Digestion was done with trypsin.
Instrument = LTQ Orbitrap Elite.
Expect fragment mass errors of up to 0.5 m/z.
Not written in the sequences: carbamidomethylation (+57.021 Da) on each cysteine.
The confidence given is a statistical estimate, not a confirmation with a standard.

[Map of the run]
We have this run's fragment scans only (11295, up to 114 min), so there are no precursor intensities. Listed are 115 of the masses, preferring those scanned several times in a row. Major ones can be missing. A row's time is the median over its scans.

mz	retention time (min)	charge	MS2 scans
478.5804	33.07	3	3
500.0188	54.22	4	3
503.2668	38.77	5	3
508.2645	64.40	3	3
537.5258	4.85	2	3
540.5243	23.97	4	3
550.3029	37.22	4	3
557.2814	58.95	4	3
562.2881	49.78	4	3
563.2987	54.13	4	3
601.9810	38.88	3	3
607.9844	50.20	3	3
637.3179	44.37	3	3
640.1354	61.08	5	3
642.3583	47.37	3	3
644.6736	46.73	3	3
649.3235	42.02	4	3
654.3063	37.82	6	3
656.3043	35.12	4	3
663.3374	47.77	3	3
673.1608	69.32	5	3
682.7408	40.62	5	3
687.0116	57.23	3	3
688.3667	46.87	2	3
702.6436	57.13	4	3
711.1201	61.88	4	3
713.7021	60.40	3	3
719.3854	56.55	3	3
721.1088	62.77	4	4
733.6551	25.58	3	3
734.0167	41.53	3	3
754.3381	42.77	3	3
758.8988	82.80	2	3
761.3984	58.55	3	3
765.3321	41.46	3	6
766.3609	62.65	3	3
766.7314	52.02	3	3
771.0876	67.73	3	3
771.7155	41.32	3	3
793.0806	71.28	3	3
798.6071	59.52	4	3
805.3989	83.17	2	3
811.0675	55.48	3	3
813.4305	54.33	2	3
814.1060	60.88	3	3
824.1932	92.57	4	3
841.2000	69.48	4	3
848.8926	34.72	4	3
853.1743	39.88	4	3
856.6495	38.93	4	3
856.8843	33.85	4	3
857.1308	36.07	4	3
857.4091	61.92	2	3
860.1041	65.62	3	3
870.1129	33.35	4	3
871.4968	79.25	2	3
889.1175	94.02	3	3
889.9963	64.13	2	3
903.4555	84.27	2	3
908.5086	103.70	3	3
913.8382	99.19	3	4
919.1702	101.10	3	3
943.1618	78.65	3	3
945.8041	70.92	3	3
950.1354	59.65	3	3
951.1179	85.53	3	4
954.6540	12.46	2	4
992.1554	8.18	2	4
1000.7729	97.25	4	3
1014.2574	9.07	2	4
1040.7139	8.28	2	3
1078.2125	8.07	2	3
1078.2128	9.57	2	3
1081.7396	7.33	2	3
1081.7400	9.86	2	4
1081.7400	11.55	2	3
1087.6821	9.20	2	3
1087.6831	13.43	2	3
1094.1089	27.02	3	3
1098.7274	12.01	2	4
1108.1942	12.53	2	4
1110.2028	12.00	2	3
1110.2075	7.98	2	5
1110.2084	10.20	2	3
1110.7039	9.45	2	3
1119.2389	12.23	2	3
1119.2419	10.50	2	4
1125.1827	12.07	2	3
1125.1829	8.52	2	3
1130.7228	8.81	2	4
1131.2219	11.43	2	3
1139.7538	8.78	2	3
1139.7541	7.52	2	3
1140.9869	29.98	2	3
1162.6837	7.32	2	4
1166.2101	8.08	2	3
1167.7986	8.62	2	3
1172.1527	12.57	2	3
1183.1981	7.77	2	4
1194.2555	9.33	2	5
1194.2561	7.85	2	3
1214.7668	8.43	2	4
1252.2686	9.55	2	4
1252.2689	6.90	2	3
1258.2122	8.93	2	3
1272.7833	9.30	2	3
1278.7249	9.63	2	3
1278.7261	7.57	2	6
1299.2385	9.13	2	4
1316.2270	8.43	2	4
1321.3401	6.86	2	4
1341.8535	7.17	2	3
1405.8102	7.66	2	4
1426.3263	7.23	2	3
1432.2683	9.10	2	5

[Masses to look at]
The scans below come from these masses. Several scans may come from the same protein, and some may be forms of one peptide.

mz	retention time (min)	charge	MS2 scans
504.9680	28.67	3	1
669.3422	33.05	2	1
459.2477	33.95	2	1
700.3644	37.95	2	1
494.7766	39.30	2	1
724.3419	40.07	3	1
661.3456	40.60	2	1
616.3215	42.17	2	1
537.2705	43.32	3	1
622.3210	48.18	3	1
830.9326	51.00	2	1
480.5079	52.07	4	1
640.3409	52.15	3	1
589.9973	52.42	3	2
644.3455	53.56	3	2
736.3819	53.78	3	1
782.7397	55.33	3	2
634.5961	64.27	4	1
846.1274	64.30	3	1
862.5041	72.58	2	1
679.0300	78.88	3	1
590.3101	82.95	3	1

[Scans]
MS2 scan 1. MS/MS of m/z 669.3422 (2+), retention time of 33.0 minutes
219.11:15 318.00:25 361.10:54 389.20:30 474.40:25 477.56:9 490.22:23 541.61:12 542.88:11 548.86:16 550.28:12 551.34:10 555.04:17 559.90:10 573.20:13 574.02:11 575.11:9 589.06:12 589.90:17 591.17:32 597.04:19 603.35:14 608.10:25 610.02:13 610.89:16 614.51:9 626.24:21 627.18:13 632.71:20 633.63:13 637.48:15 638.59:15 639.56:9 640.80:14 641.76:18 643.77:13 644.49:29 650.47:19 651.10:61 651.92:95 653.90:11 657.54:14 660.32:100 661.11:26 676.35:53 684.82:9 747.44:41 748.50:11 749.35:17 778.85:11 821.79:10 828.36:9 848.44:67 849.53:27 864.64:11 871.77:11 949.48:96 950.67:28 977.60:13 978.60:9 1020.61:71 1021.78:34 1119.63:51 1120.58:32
Fragment matches: 361.10 is y3 | 474.40 is y4 | 676.35 is y6 | 747.44 is y7 | 848.44 is y8 | 949.48 is y9 | 1020.61 is y10 | 1119.63 is y11 | 219.11 is b2 | 318.00 is b3 | 389.20 is b4 | 490.22 is b5 | 591.17 is b6 | 749.35 is b8 | 573.20 is b6-H2O | 660.32 is prec-H2O^2+ | 748.50 is y7 13C | 849.53 is y8 13C | 950.67 is y9 13C | 1021.78 is y10 13C | 1120.58 is y11 13C
Peptide call: AM[+15.9949]VATTASDISVR - very high

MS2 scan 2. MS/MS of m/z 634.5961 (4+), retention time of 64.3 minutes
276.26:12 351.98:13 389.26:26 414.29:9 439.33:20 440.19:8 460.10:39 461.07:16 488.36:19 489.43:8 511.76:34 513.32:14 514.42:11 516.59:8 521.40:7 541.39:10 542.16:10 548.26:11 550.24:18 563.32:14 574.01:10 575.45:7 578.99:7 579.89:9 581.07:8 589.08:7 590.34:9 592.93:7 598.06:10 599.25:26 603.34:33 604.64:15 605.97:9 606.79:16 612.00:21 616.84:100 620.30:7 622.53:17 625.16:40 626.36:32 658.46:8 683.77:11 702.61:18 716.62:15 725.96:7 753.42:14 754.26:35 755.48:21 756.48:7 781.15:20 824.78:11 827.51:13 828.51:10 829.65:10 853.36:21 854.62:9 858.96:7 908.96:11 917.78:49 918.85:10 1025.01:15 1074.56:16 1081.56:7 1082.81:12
Fragment matches: 276.26 is y2 | 389.26 is y3 | 488.36 is y4 | 603.34 is y5 | 351.98 is y6^2+ | 625.16 is b11^2+ | 781.15 is b14^2+ | 824.78 is b15^2+ | 550.24 is b15^3+ | 853.36 is b16^2+ | 917.78 is b17^2+ | 1025.01 is b19^2+ | 1074.56 is b20^2+ | 754.26 is b21^3+ | 702.61 is y6 or y19^3+ | 489.43 is y4 13C
Peptide call: FVALSSKDRFPALQSGEVDVLTR - very high

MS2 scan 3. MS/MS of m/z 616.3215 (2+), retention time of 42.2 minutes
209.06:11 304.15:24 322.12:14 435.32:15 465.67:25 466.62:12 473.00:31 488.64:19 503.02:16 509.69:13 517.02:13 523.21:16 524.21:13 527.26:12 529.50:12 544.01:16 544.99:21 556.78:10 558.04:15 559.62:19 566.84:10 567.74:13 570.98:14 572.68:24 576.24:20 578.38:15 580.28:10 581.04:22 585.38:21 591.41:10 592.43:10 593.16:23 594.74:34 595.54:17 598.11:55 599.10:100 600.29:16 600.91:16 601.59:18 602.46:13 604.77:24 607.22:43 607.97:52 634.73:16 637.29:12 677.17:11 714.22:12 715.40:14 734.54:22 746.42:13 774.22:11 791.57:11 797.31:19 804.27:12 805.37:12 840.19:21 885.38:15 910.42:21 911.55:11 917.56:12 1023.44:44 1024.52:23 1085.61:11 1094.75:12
Fragment matches: 797.31 is y7 | 910.42 is y8 | 1023.44 is y9 | 209.06 is b2 | 322.12 is b3 | 435.32 is b4 | 885.38 is b8 | 1085.61 is b10 | 304.15 is b3-H2O | 637.29 is b6-H2O | 607.22 is prec-H2O^2+ | 911.55 is y8 13C | 1024.52 is y9 13C
Peptide call: HALIGYDDLSK - very high

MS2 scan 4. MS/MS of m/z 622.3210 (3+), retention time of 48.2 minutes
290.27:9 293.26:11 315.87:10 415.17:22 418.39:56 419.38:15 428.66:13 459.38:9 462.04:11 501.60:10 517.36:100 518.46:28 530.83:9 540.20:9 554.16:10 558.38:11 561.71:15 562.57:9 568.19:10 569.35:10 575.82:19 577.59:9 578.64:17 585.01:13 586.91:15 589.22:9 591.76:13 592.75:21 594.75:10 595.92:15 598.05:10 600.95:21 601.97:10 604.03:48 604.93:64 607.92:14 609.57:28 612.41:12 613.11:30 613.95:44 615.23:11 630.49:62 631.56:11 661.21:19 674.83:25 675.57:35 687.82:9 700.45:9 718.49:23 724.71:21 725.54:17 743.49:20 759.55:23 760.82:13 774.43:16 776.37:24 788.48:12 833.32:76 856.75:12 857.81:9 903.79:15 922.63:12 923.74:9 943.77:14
Fragment matches: 290.27 is y2 | 418.39 is y3 | 517.36 is y4 | 630.49 is y5 | 759.55 is y6 | 922.63 is y7 | 718.49 is y12^2+ | 833.32 is y14^2+ | 743.49 is b7 | 554.16 is b10^2+ | 724.71 is b13^2+ | 788.48 is b14^2+ | 612.41 is y5-H2O | 419.38 is y3 13C | 518.46 is y4 13C | 631.56 is y5 13C | 923.74 is y7 13C
Peptide call: SLNDGQKISYEIVQDR - very high

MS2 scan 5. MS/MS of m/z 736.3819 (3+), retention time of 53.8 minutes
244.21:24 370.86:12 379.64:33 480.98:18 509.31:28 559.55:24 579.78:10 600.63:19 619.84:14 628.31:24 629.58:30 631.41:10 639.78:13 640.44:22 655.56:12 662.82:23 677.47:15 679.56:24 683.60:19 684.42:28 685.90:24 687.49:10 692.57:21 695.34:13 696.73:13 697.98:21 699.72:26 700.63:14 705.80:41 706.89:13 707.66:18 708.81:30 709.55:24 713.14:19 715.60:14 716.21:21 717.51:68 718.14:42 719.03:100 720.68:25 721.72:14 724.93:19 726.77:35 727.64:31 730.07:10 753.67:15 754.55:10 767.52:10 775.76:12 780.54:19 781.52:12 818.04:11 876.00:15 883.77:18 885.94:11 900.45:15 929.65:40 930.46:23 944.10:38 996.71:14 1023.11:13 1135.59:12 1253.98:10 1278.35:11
Fragment matches: 244.21 is y2 | 509.31 is y5 | 679.56 is y7 | 780.54 is y8 | 996.71 is y10 | 639.78 is y13^2+ | 696.73 is y14^2+ | 559.55 is y16^3+ | 629.58 is y18^3+ | 707.66 is y20^3+ | 929.65 is b8 | 705.80 is b13-H2O^2+ or b13-NH3^2+ | 781.52 is y8 13C | 930.46 is b8 13C
Peptide call: SAYPLHFIPNASETGIAGHPK - high

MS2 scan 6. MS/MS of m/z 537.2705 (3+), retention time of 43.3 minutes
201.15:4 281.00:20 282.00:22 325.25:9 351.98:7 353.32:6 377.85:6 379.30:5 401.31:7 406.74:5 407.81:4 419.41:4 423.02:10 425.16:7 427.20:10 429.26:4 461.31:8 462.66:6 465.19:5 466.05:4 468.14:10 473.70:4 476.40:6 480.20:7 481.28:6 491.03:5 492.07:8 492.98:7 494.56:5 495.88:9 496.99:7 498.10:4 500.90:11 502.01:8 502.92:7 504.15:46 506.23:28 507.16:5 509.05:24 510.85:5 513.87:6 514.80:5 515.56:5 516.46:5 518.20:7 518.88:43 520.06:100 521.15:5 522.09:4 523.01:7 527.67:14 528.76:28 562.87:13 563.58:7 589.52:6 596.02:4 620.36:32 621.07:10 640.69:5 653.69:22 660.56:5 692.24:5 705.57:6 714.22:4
Fragment matches: 427.20 is y9^2+ | 562.87 is y12^2+ | 620.36 is y13^2+ | 201.15 is b2 | 500.90 is b11^2+ | 468.14 is b5-H2O | 506.23 is y11^2+ or y5-NH3
Peptide call: EAGLDLSAVSGSGPHGR - very high

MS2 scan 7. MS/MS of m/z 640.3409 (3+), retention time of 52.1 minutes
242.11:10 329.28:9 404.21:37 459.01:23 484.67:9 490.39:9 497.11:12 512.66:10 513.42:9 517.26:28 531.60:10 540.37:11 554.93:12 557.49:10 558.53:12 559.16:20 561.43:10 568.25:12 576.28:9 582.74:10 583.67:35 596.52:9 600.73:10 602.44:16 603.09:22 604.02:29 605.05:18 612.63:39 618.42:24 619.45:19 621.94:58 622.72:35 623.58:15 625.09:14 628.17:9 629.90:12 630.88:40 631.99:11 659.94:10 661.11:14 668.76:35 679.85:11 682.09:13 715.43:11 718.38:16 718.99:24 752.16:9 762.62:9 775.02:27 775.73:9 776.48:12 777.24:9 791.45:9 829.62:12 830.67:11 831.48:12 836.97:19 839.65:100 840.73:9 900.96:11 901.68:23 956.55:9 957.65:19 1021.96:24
Fragment matches: 829.62 is y7 | 668.76 is y12^2+ | 718.38 is y13^2+ | 775.02 is y14^2+ | 839.65 is y15^2+ | 242.11 is b2
Peptide call: IKELVSEGAYDGVVFHR - very high

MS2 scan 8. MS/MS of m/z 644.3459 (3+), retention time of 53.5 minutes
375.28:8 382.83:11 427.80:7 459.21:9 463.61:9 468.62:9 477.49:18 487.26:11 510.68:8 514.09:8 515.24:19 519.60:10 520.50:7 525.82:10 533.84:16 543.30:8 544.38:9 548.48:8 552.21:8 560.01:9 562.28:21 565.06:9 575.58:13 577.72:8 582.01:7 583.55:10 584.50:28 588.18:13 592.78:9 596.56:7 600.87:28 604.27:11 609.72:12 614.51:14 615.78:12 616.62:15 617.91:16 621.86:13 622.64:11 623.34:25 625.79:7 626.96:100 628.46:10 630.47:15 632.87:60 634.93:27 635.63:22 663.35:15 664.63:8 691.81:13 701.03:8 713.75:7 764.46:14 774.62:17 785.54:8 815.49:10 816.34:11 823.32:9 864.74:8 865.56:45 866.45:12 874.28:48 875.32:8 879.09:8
Fragment matches: 562.28 is y4 | 663.35 is y5 | 764.46 is y6 | 865.56 is y7 | 874.28 is y16^2+ | 427.80 is b9^2+ | 477.49 is b10^2+ | 533.84 is b11^2+ | 584.50 is b12^2+ | 634.93 is b13^2+ | 879.09 is b17^2+ | 866.45 is y7 13C
Peptide call: IAAGNGVRDVLTTTCNLR - very high

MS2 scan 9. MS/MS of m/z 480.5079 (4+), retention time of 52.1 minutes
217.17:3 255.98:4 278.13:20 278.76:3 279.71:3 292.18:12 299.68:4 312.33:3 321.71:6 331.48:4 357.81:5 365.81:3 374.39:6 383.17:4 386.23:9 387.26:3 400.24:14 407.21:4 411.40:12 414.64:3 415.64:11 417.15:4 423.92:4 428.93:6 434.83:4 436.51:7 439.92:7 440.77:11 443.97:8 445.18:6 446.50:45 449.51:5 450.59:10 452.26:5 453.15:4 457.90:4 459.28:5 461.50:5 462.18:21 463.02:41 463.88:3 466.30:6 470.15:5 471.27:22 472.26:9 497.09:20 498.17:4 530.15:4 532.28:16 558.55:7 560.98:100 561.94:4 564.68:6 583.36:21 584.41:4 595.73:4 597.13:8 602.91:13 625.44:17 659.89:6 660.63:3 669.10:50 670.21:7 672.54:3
Fragment matches: 459.28 is y3 | 497.09 is y8^2+ | 532.28 is y9^2+ | 560.98 is y10^2+ | 625.44 is y11^2+ | 669.10 is y12^2+ | 446.50 is y12^3+ | 583.36 is b5 | 292.18 is b5^2+ | 400.24 is b7^2+ | 584.41 is b5 13C
Peptide call: IKELVSEGAYDGVVFHR - very high

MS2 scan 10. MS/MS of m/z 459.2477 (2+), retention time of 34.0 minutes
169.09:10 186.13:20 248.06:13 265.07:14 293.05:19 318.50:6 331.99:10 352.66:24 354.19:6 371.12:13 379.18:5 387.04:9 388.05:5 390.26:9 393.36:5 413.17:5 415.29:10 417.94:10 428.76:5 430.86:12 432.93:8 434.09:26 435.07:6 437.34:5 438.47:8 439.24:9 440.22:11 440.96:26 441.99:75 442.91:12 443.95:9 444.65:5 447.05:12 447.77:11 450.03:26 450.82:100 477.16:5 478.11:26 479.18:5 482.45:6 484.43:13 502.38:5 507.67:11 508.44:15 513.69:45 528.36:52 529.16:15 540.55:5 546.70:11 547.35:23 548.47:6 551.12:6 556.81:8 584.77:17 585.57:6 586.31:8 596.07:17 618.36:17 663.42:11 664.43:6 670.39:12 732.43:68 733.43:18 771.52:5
Fragment matches: 248.06 is y2 | 547.35 is y4 | 618.36 is y5 | 732.43 is y6 | 430.86 is y7^2+ | 186.13 is b2 | 371.12 is b4 | 670.39 is b6 | 771.52 is b7 | 169.09 is b2-NH3 | 354.19 is b4-NH3 | 548.47 is y4 13C | 733.43 is y6 13C
Peptide call: GQNALWTK - very high

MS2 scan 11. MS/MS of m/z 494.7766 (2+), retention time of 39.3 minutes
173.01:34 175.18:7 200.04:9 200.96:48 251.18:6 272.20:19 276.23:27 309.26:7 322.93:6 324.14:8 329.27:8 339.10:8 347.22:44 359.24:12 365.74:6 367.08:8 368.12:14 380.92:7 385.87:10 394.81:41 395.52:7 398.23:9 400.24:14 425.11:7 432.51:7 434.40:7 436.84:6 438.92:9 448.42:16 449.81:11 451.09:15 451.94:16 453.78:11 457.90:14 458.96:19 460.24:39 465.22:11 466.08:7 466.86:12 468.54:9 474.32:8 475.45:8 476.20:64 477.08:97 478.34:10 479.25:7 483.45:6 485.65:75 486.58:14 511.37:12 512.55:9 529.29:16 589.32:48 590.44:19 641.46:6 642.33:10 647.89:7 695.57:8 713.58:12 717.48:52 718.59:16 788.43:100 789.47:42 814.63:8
Fragment matches: 175.18 is y1 | 276.23 is y2 | 347.22 is y3 | 460.24 is y4 | 589.32 is y5 | 717.48 is y6 | 359.24 is y6^2+ | 788.43 is y7 | 394.81 is y7^2+ | 272.20 is b3 | 400.24 is b4 | 529.29 is b5 | 642.33 is b6 | 173.01 is a2 | 485.65 is prec-H2O^2+ | 590.44 is y5 13C | 718.59 is y6 13C | 789.47 is y7 13C
Peptide call: SLAQEIATR - very high

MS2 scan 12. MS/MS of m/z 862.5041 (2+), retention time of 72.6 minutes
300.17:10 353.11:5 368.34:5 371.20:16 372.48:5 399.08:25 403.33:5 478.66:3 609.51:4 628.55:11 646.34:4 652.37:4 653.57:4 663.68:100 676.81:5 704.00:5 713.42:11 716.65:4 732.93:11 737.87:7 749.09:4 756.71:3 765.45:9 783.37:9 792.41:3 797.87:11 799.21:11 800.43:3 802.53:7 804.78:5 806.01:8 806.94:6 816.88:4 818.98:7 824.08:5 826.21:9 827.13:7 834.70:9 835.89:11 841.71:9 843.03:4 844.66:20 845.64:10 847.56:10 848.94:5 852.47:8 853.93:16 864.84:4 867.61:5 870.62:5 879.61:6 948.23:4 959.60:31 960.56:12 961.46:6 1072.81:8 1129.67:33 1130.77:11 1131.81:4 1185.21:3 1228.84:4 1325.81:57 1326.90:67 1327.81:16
Fragment matches: 959.60 is y11 | 1072.81 is y12 | 1129.67 is y13 | 1228.84 is y14 | 1325.81 is y15 | 663.68 is y15^2+ | 713.42 is y16^2+ | 806.01 is y18^2+ | 300.17 is b3 | 652.37 is b7 | 765.45 is b8 | 852.47 is b9 | 371.20 is a4 | 960.56 is y11 13C | 1130.77 is y13 13C
Peptide call: LEGVPVGISSGAALAAAIK - high

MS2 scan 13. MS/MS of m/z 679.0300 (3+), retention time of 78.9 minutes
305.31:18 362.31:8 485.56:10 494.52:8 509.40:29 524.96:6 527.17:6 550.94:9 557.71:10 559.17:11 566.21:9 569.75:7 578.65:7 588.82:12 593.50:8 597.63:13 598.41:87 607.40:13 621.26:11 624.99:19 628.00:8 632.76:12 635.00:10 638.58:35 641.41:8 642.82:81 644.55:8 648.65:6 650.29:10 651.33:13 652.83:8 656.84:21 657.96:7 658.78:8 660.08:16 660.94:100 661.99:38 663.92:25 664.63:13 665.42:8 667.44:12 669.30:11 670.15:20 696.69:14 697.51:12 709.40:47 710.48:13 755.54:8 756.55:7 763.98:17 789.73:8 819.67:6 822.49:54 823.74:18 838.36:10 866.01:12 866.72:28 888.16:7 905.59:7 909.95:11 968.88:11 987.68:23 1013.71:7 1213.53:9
Fragment matches: 305.31 is y3 | 362.31 is y4 | 509.40 is y5 | 638.58 is y6 | 709.40 is y7 | 822.49 is y8 | 968.88 is y20^2+ | 756.55 is b8 | 1013.71 is b11 | 607.40 is b13^2+ | 663.92 is b14^2+ | 763.98 is b16^2+ | 866.01 is b18^2+ | 598.41 is b13-H2O^2+ | 710.48 is y7 13C
Peptide call: VSVGQTAIAGETVLAEFGSAK - very high

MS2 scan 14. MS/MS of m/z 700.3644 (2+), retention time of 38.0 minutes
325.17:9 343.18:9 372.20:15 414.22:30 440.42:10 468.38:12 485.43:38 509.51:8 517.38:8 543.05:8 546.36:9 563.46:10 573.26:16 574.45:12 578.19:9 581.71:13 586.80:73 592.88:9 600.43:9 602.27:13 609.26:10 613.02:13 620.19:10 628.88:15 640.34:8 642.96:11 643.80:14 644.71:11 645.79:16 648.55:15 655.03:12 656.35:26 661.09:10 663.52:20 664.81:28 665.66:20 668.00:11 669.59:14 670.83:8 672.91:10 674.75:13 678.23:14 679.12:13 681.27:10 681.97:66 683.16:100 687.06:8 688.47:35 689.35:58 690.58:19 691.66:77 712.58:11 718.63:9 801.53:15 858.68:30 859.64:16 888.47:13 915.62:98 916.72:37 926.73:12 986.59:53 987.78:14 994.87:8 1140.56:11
Fragment matches: 517.38 is y4 | 574.45 is y5 | 688.47 is y6 | 801.53 is y7 | 858.68 is y8 | 915.62 is y9 | 986.59 is y10 | 586.80 is y12^2+ | 642.96 is y13^2+ | 343.18 is b3 | 414.22 is b4 | 485.43 is b5 | 712.58 is b8 | 1140.56 is b12 | 325.17 is b3-H2O | 468.38 is b5-NH3 | 691.66 is prec-H2O^2+ | 859.64 is y8 13C | 916.72 is y9 13C | 987.78 is y10 13C
Peptide call: DINAAGGINGEQIK - very high

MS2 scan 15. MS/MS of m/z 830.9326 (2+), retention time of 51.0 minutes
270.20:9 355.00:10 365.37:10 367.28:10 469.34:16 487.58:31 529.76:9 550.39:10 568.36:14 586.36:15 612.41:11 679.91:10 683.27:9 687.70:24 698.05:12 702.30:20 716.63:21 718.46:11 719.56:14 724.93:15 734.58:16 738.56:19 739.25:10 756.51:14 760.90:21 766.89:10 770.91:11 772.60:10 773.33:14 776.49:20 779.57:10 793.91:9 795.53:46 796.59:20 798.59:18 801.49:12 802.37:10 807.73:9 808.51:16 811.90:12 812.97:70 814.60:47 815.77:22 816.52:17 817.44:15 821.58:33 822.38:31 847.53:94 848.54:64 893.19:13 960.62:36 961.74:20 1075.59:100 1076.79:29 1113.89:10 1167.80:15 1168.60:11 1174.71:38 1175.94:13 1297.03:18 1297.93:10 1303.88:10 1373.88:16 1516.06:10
Fragment matches: 365.37 is y3 | 847.53 is y7 | 960.62 is y8 | 1075.59 is y9 | 1174.71 is y10 | 1373.88 is y12 | 687.70 is y12^2+ | 586.36 is b6 | 814.60 is b8 | 1167.80 is b11 | 270.20 is b3-H2O | 469.34 is b5-H2O | 568.36 is b6-H2O | 821.58 is prec-H2O^2+ | 815.77 is b8 13C | 848.54 is y7 13C | 961.74 is y8 13C | 1076.79 is y9 13C | 1168.60 is b11 13C
Peptide call: SVTAQVDLPQQEFAK - very high

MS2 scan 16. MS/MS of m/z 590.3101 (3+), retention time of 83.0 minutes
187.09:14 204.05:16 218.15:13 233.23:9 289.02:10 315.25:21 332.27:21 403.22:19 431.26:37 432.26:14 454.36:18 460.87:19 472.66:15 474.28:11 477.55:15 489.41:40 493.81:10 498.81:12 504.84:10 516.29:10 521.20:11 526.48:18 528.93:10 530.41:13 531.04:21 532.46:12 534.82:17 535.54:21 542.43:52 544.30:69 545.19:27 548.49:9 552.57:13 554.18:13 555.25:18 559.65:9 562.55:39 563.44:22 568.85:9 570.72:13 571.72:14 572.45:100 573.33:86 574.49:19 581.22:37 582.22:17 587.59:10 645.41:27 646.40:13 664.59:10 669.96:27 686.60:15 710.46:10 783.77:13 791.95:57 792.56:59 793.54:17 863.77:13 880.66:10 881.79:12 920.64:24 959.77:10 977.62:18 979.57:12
Fragment matches: 204.05 is y2 | 332.27 is y3 | 431.26 is y4 | 530.41 is y5 | 645.41 is y6 | 792.56 is y7 | 920.64 is y9 | 460.87 is y9^2+ | 542.43 is y10^2+ | 791.95 is y15^2+ | 187.09 is b2 | 474.28 is b5 | 686.60 is b7 | 977.62 is b10 | 489.41 is b10^2+ | 669.96 is b13^2+ | 315.25 is y3-NH3 | 646.40 is y6 13C | 793.54 is y7 13C
Peptide call: SVAESIVYGAFDVVQGK - very high

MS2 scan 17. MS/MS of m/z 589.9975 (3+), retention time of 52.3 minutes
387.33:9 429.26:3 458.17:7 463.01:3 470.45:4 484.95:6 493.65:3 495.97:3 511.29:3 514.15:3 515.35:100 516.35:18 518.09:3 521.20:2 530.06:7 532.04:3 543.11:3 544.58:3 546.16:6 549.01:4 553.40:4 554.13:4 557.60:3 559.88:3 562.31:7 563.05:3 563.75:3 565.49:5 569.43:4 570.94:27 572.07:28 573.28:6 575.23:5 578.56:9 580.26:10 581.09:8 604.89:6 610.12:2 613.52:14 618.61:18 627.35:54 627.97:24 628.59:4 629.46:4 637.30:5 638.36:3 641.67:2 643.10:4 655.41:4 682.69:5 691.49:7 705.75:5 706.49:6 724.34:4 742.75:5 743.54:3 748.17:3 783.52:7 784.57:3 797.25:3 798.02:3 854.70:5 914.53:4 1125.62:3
Fragment matches: 387.33 is y3 | 515.35 is y5 | 914.53 is y9 | 470.45 is b4 | 655.41 is b6 | 783.52 is b7 | 570.94 is b11^2+ | 627.35 is b12^2+ | 580.26 is b5-H2O | 618.61 is b12-H2O^2+ | 516.35 is y5 13C | 784.57 is b7 13C
Peptide call: KLLDQGQAGDNIGALVR - very high

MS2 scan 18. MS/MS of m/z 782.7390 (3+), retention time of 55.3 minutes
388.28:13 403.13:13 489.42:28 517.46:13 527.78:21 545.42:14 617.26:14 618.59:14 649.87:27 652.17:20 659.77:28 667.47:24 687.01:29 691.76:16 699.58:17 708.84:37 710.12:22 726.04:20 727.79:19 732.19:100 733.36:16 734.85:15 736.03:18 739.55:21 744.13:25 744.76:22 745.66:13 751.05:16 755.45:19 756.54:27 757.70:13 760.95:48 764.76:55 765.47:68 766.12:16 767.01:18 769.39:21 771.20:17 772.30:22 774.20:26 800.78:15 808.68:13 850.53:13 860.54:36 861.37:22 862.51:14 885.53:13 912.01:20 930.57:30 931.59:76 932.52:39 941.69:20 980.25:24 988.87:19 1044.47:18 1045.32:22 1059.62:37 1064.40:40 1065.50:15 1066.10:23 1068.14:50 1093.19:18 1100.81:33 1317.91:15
Fragment matches: 388.28 is y4 | 489.42 is y5 | 860.54 is y8 | 931.59 is y9 | 732.19 is y14^2+ | 756.54 is b7 | 708.84 is b13^2+ | 744.13 is b14^2+ | 980.25 is b18^2+ | 1100.81 is b21^2+ | 649.87 is b12-H2O^2+ | 699.58 is b13-H2O^2+ or b6 | 757.70 is b7 13C | 861.37 is y8 13C | 932.52 is y9 13C
Peptide call: VLDENKGQIGFDVAQNETGLAK - very high

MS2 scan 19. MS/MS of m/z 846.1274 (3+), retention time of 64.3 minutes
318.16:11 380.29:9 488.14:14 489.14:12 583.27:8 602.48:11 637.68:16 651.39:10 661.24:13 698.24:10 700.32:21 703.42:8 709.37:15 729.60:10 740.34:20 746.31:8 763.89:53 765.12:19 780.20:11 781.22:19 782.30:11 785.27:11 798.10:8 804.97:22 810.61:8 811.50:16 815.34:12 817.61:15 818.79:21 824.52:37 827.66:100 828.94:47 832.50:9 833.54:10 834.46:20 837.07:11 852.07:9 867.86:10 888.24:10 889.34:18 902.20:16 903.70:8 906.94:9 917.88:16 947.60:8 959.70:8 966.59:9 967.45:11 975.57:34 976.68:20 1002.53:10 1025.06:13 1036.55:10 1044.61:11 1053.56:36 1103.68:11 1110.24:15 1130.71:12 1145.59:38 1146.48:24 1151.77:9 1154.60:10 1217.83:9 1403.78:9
Against scan 2, the neutral mass is about 1.01 Da heavier. Recurring here: that scan's b15^2+, b17^2+ and b19^2+.
Fragment matches: 975.57 is y9 | 1217.83 is y11 | 966.59 is y17^2+ | 1053.56 is y19^2+ | 1110.24 is y20^2+ | 1145.59 is y21^2+ | 318.16 is b3 | 1151.77 is b10 | 824.52 is b15^2+ | 917.88 is b17^2+ | 967.45 is b18^2+ | 1025.06 is b19^2+ | 651.39 is b12-H2O^2+ | 488.14 is y4 or y9^2+ | 976.68 is y9 13C
Peptide call: FVALSSKDRFPALQ[+0.9840]SGEVDVLTR - high

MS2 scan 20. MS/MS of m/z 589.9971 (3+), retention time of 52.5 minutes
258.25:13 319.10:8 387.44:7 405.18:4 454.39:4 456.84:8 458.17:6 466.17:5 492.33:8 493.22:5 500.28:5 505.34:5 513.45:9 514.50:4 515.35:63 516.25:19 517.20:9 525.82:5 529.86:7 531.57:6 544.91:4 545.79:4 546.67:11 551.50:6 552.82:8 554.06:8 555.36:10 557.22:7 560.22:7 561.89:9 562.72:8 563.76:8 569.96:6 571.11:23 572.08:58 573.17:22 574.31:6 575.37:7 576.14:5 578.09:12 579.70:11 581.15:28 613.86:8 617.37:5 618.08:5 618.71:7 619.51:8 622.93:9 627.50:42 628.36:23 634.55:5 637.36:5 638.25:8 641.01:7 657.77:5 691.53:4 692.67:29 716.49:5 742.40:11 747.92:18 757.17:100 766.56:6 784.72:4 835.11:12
The same precursor as scan 17 and at about the same time. The peaks in common include scan 17's b11^2+, b12^2+ and y5.
Fragment matches: 515.35 is y5 | 258.25 is y5^2+ | 742.40 is y7 | 557.22 is y11^2+ | 571.11 is b11^2+ | 627.50 is b12^2+ | 747.92 is b15^2+ | 637.36 is b6-H2O | 638.25 is b6-NH3 | 561.89 is b11-H2O^2+ | 516.25 is y5 13C
Peptide call: KLLDQGQAGDNIGALVR - very high

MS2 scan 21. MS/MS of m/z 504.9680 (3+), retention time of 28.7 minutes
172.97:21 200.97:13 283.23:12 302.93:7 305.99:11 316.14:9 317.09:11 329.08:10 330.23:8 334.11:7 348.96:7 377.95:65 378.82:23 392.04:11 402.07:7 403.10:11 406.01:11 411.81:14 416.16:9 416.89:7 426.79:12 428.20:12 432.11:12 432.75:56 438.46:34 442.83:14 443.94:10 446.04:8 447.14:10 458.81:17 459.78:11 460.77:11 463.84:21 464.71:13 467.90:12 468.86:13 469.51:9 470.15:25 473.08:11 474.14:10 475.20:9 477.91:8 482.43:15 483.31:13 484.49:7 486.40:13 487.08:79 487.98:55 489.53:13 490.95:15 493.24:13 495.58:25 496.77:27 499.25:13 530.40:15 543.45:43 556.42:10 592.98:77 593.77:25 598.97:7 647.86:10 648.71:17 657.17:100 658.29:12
Fragment matches: 317.09 is y3 | 416.16 is y4 | 530.40 is y5 | 543.45 is y10^2+ | 592.98 is y11^2+ | 657.17 is y12^2+ | 438.46 is y12^3+ | 329.08 is b3 | 598.97 is b11^2+ | 428.20 is b4 or b8^2+
Peptide call: SLQVALKDKNVAAR - very high

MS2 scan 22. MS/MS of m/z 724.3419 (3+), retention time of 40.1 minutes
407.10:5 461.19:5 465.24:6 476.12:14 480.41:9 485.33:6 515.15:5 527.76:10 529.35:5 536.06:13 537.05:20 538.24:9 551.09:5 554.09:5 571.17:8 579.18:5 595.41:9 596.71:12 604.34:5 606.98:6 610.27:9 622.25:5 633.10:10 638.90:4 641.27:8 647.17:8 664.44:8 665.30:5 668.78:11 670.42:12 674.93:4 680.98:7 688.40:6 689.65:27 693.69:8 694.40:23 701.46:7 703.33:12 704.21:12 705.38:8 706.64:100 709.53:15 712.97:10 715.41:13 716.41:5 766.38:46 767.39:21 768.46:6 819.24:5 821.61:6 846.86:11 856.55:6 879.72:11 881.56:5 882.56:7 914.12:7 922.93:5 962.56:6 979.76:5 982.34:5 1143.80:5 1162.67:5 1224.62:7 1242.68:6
Fragment matches: 480.41 is y4 | 595.41 is y5 | 709.53 is y6 | 766.38 is y7 | 879.72 is y8 | 1143.80 is y10 | 641.27 is y16^3+ | 670.42 is y17^3+ | 529.35 is b4 | 596.71 is b9^2+ | 647.17 is b10^2+ | 703.33 is b11^2+ | 846.86 is b14^2+ | 767.39 is y7 13C
Peptide call: YSDYQKKDYTLGNDAFSR - very high

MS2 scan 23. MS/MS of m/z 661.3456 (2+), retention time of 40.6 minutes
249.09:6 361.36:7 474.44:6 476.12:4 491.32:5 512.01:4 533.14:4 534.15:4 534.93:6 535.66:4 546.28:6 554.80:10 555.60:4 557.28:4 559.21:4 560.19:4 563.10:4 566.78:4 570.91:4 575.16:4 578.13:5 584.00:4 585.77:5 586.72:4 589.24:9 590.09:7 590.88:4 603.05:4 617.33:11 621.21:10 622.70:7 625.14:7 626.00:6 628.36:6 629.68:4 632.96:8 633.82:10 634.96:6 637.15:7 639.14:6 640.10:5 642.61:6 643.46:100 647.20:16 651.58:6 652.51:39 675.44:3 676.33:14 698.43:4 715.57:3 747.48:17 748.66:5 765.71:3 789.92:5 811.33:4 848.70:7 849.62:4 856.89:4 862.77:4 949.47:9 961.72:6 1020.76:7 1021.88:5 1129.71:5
Compared with scan 1, the neutral mass is about 15.99 Da lighter. Shared peaks include that scan's y3, y6, y7 and y9.
Fragment matches: 361.36 is y3 | 589.24 is y5 | 676.33 is y6 | 747.48 is y7 | 949.47 is y9 | 961.72 is b10 | 628.36 is b7-H2O | 715.57 is b8-H2O | 1129.71 is b12-H2O | 652.51 is prec-H2O^2+ | 748.66 is y7 13C
Peptide call: AMVATTASDISVR - very high

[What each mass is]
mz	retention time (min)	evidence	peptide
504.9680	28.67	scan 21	SLQVALKDKNVAAR
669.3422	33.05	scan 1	AM[+15.9949]VATTASDISVR
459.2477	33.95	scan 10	GQNALWTK
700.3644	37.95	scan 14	DINAAGGINGEQIK
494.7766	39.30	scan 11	SLAQEIATR
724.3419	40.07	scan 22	YSDYQKKDYTLGNDAFSR
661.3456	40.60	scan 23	AMVATTASDISVR
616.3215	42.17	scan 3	HALIGYDDLSK
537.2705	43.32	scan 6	EAGLDLSAVSGSGPHGR
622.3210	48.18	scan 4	SLNDGQKISYEIVQDR
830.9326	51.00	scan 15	SVTAQVDLPQQEFAK
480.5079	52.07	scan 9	IKELVSEGAYDGVVFHR
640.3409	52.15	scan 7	IKELVSEGAYDGVVFHR
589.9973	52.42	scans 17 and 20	KLLDQGQAGDNIGALVR
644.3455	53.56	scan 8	IAAGNGVRDVLTTTCNLR
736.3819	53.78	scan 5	SAYPLHFIPNASETGIAGHPK
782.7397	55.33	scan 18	VLDENKGQIGFDVAQNETGLAK
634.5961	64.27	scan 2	FVALSSKDRFPALQSGEVDVLTR
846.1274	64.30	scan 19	FVALSSKDRFPALQ[+0.9840]SGEVDVLTR
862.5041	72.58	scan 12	LEGVPVGISSGAALAAAIK
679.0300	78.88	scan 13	VSVGQTAIAGETVLAEFGSAK
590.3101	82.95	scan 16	SVAESIVYGAFDVVQGK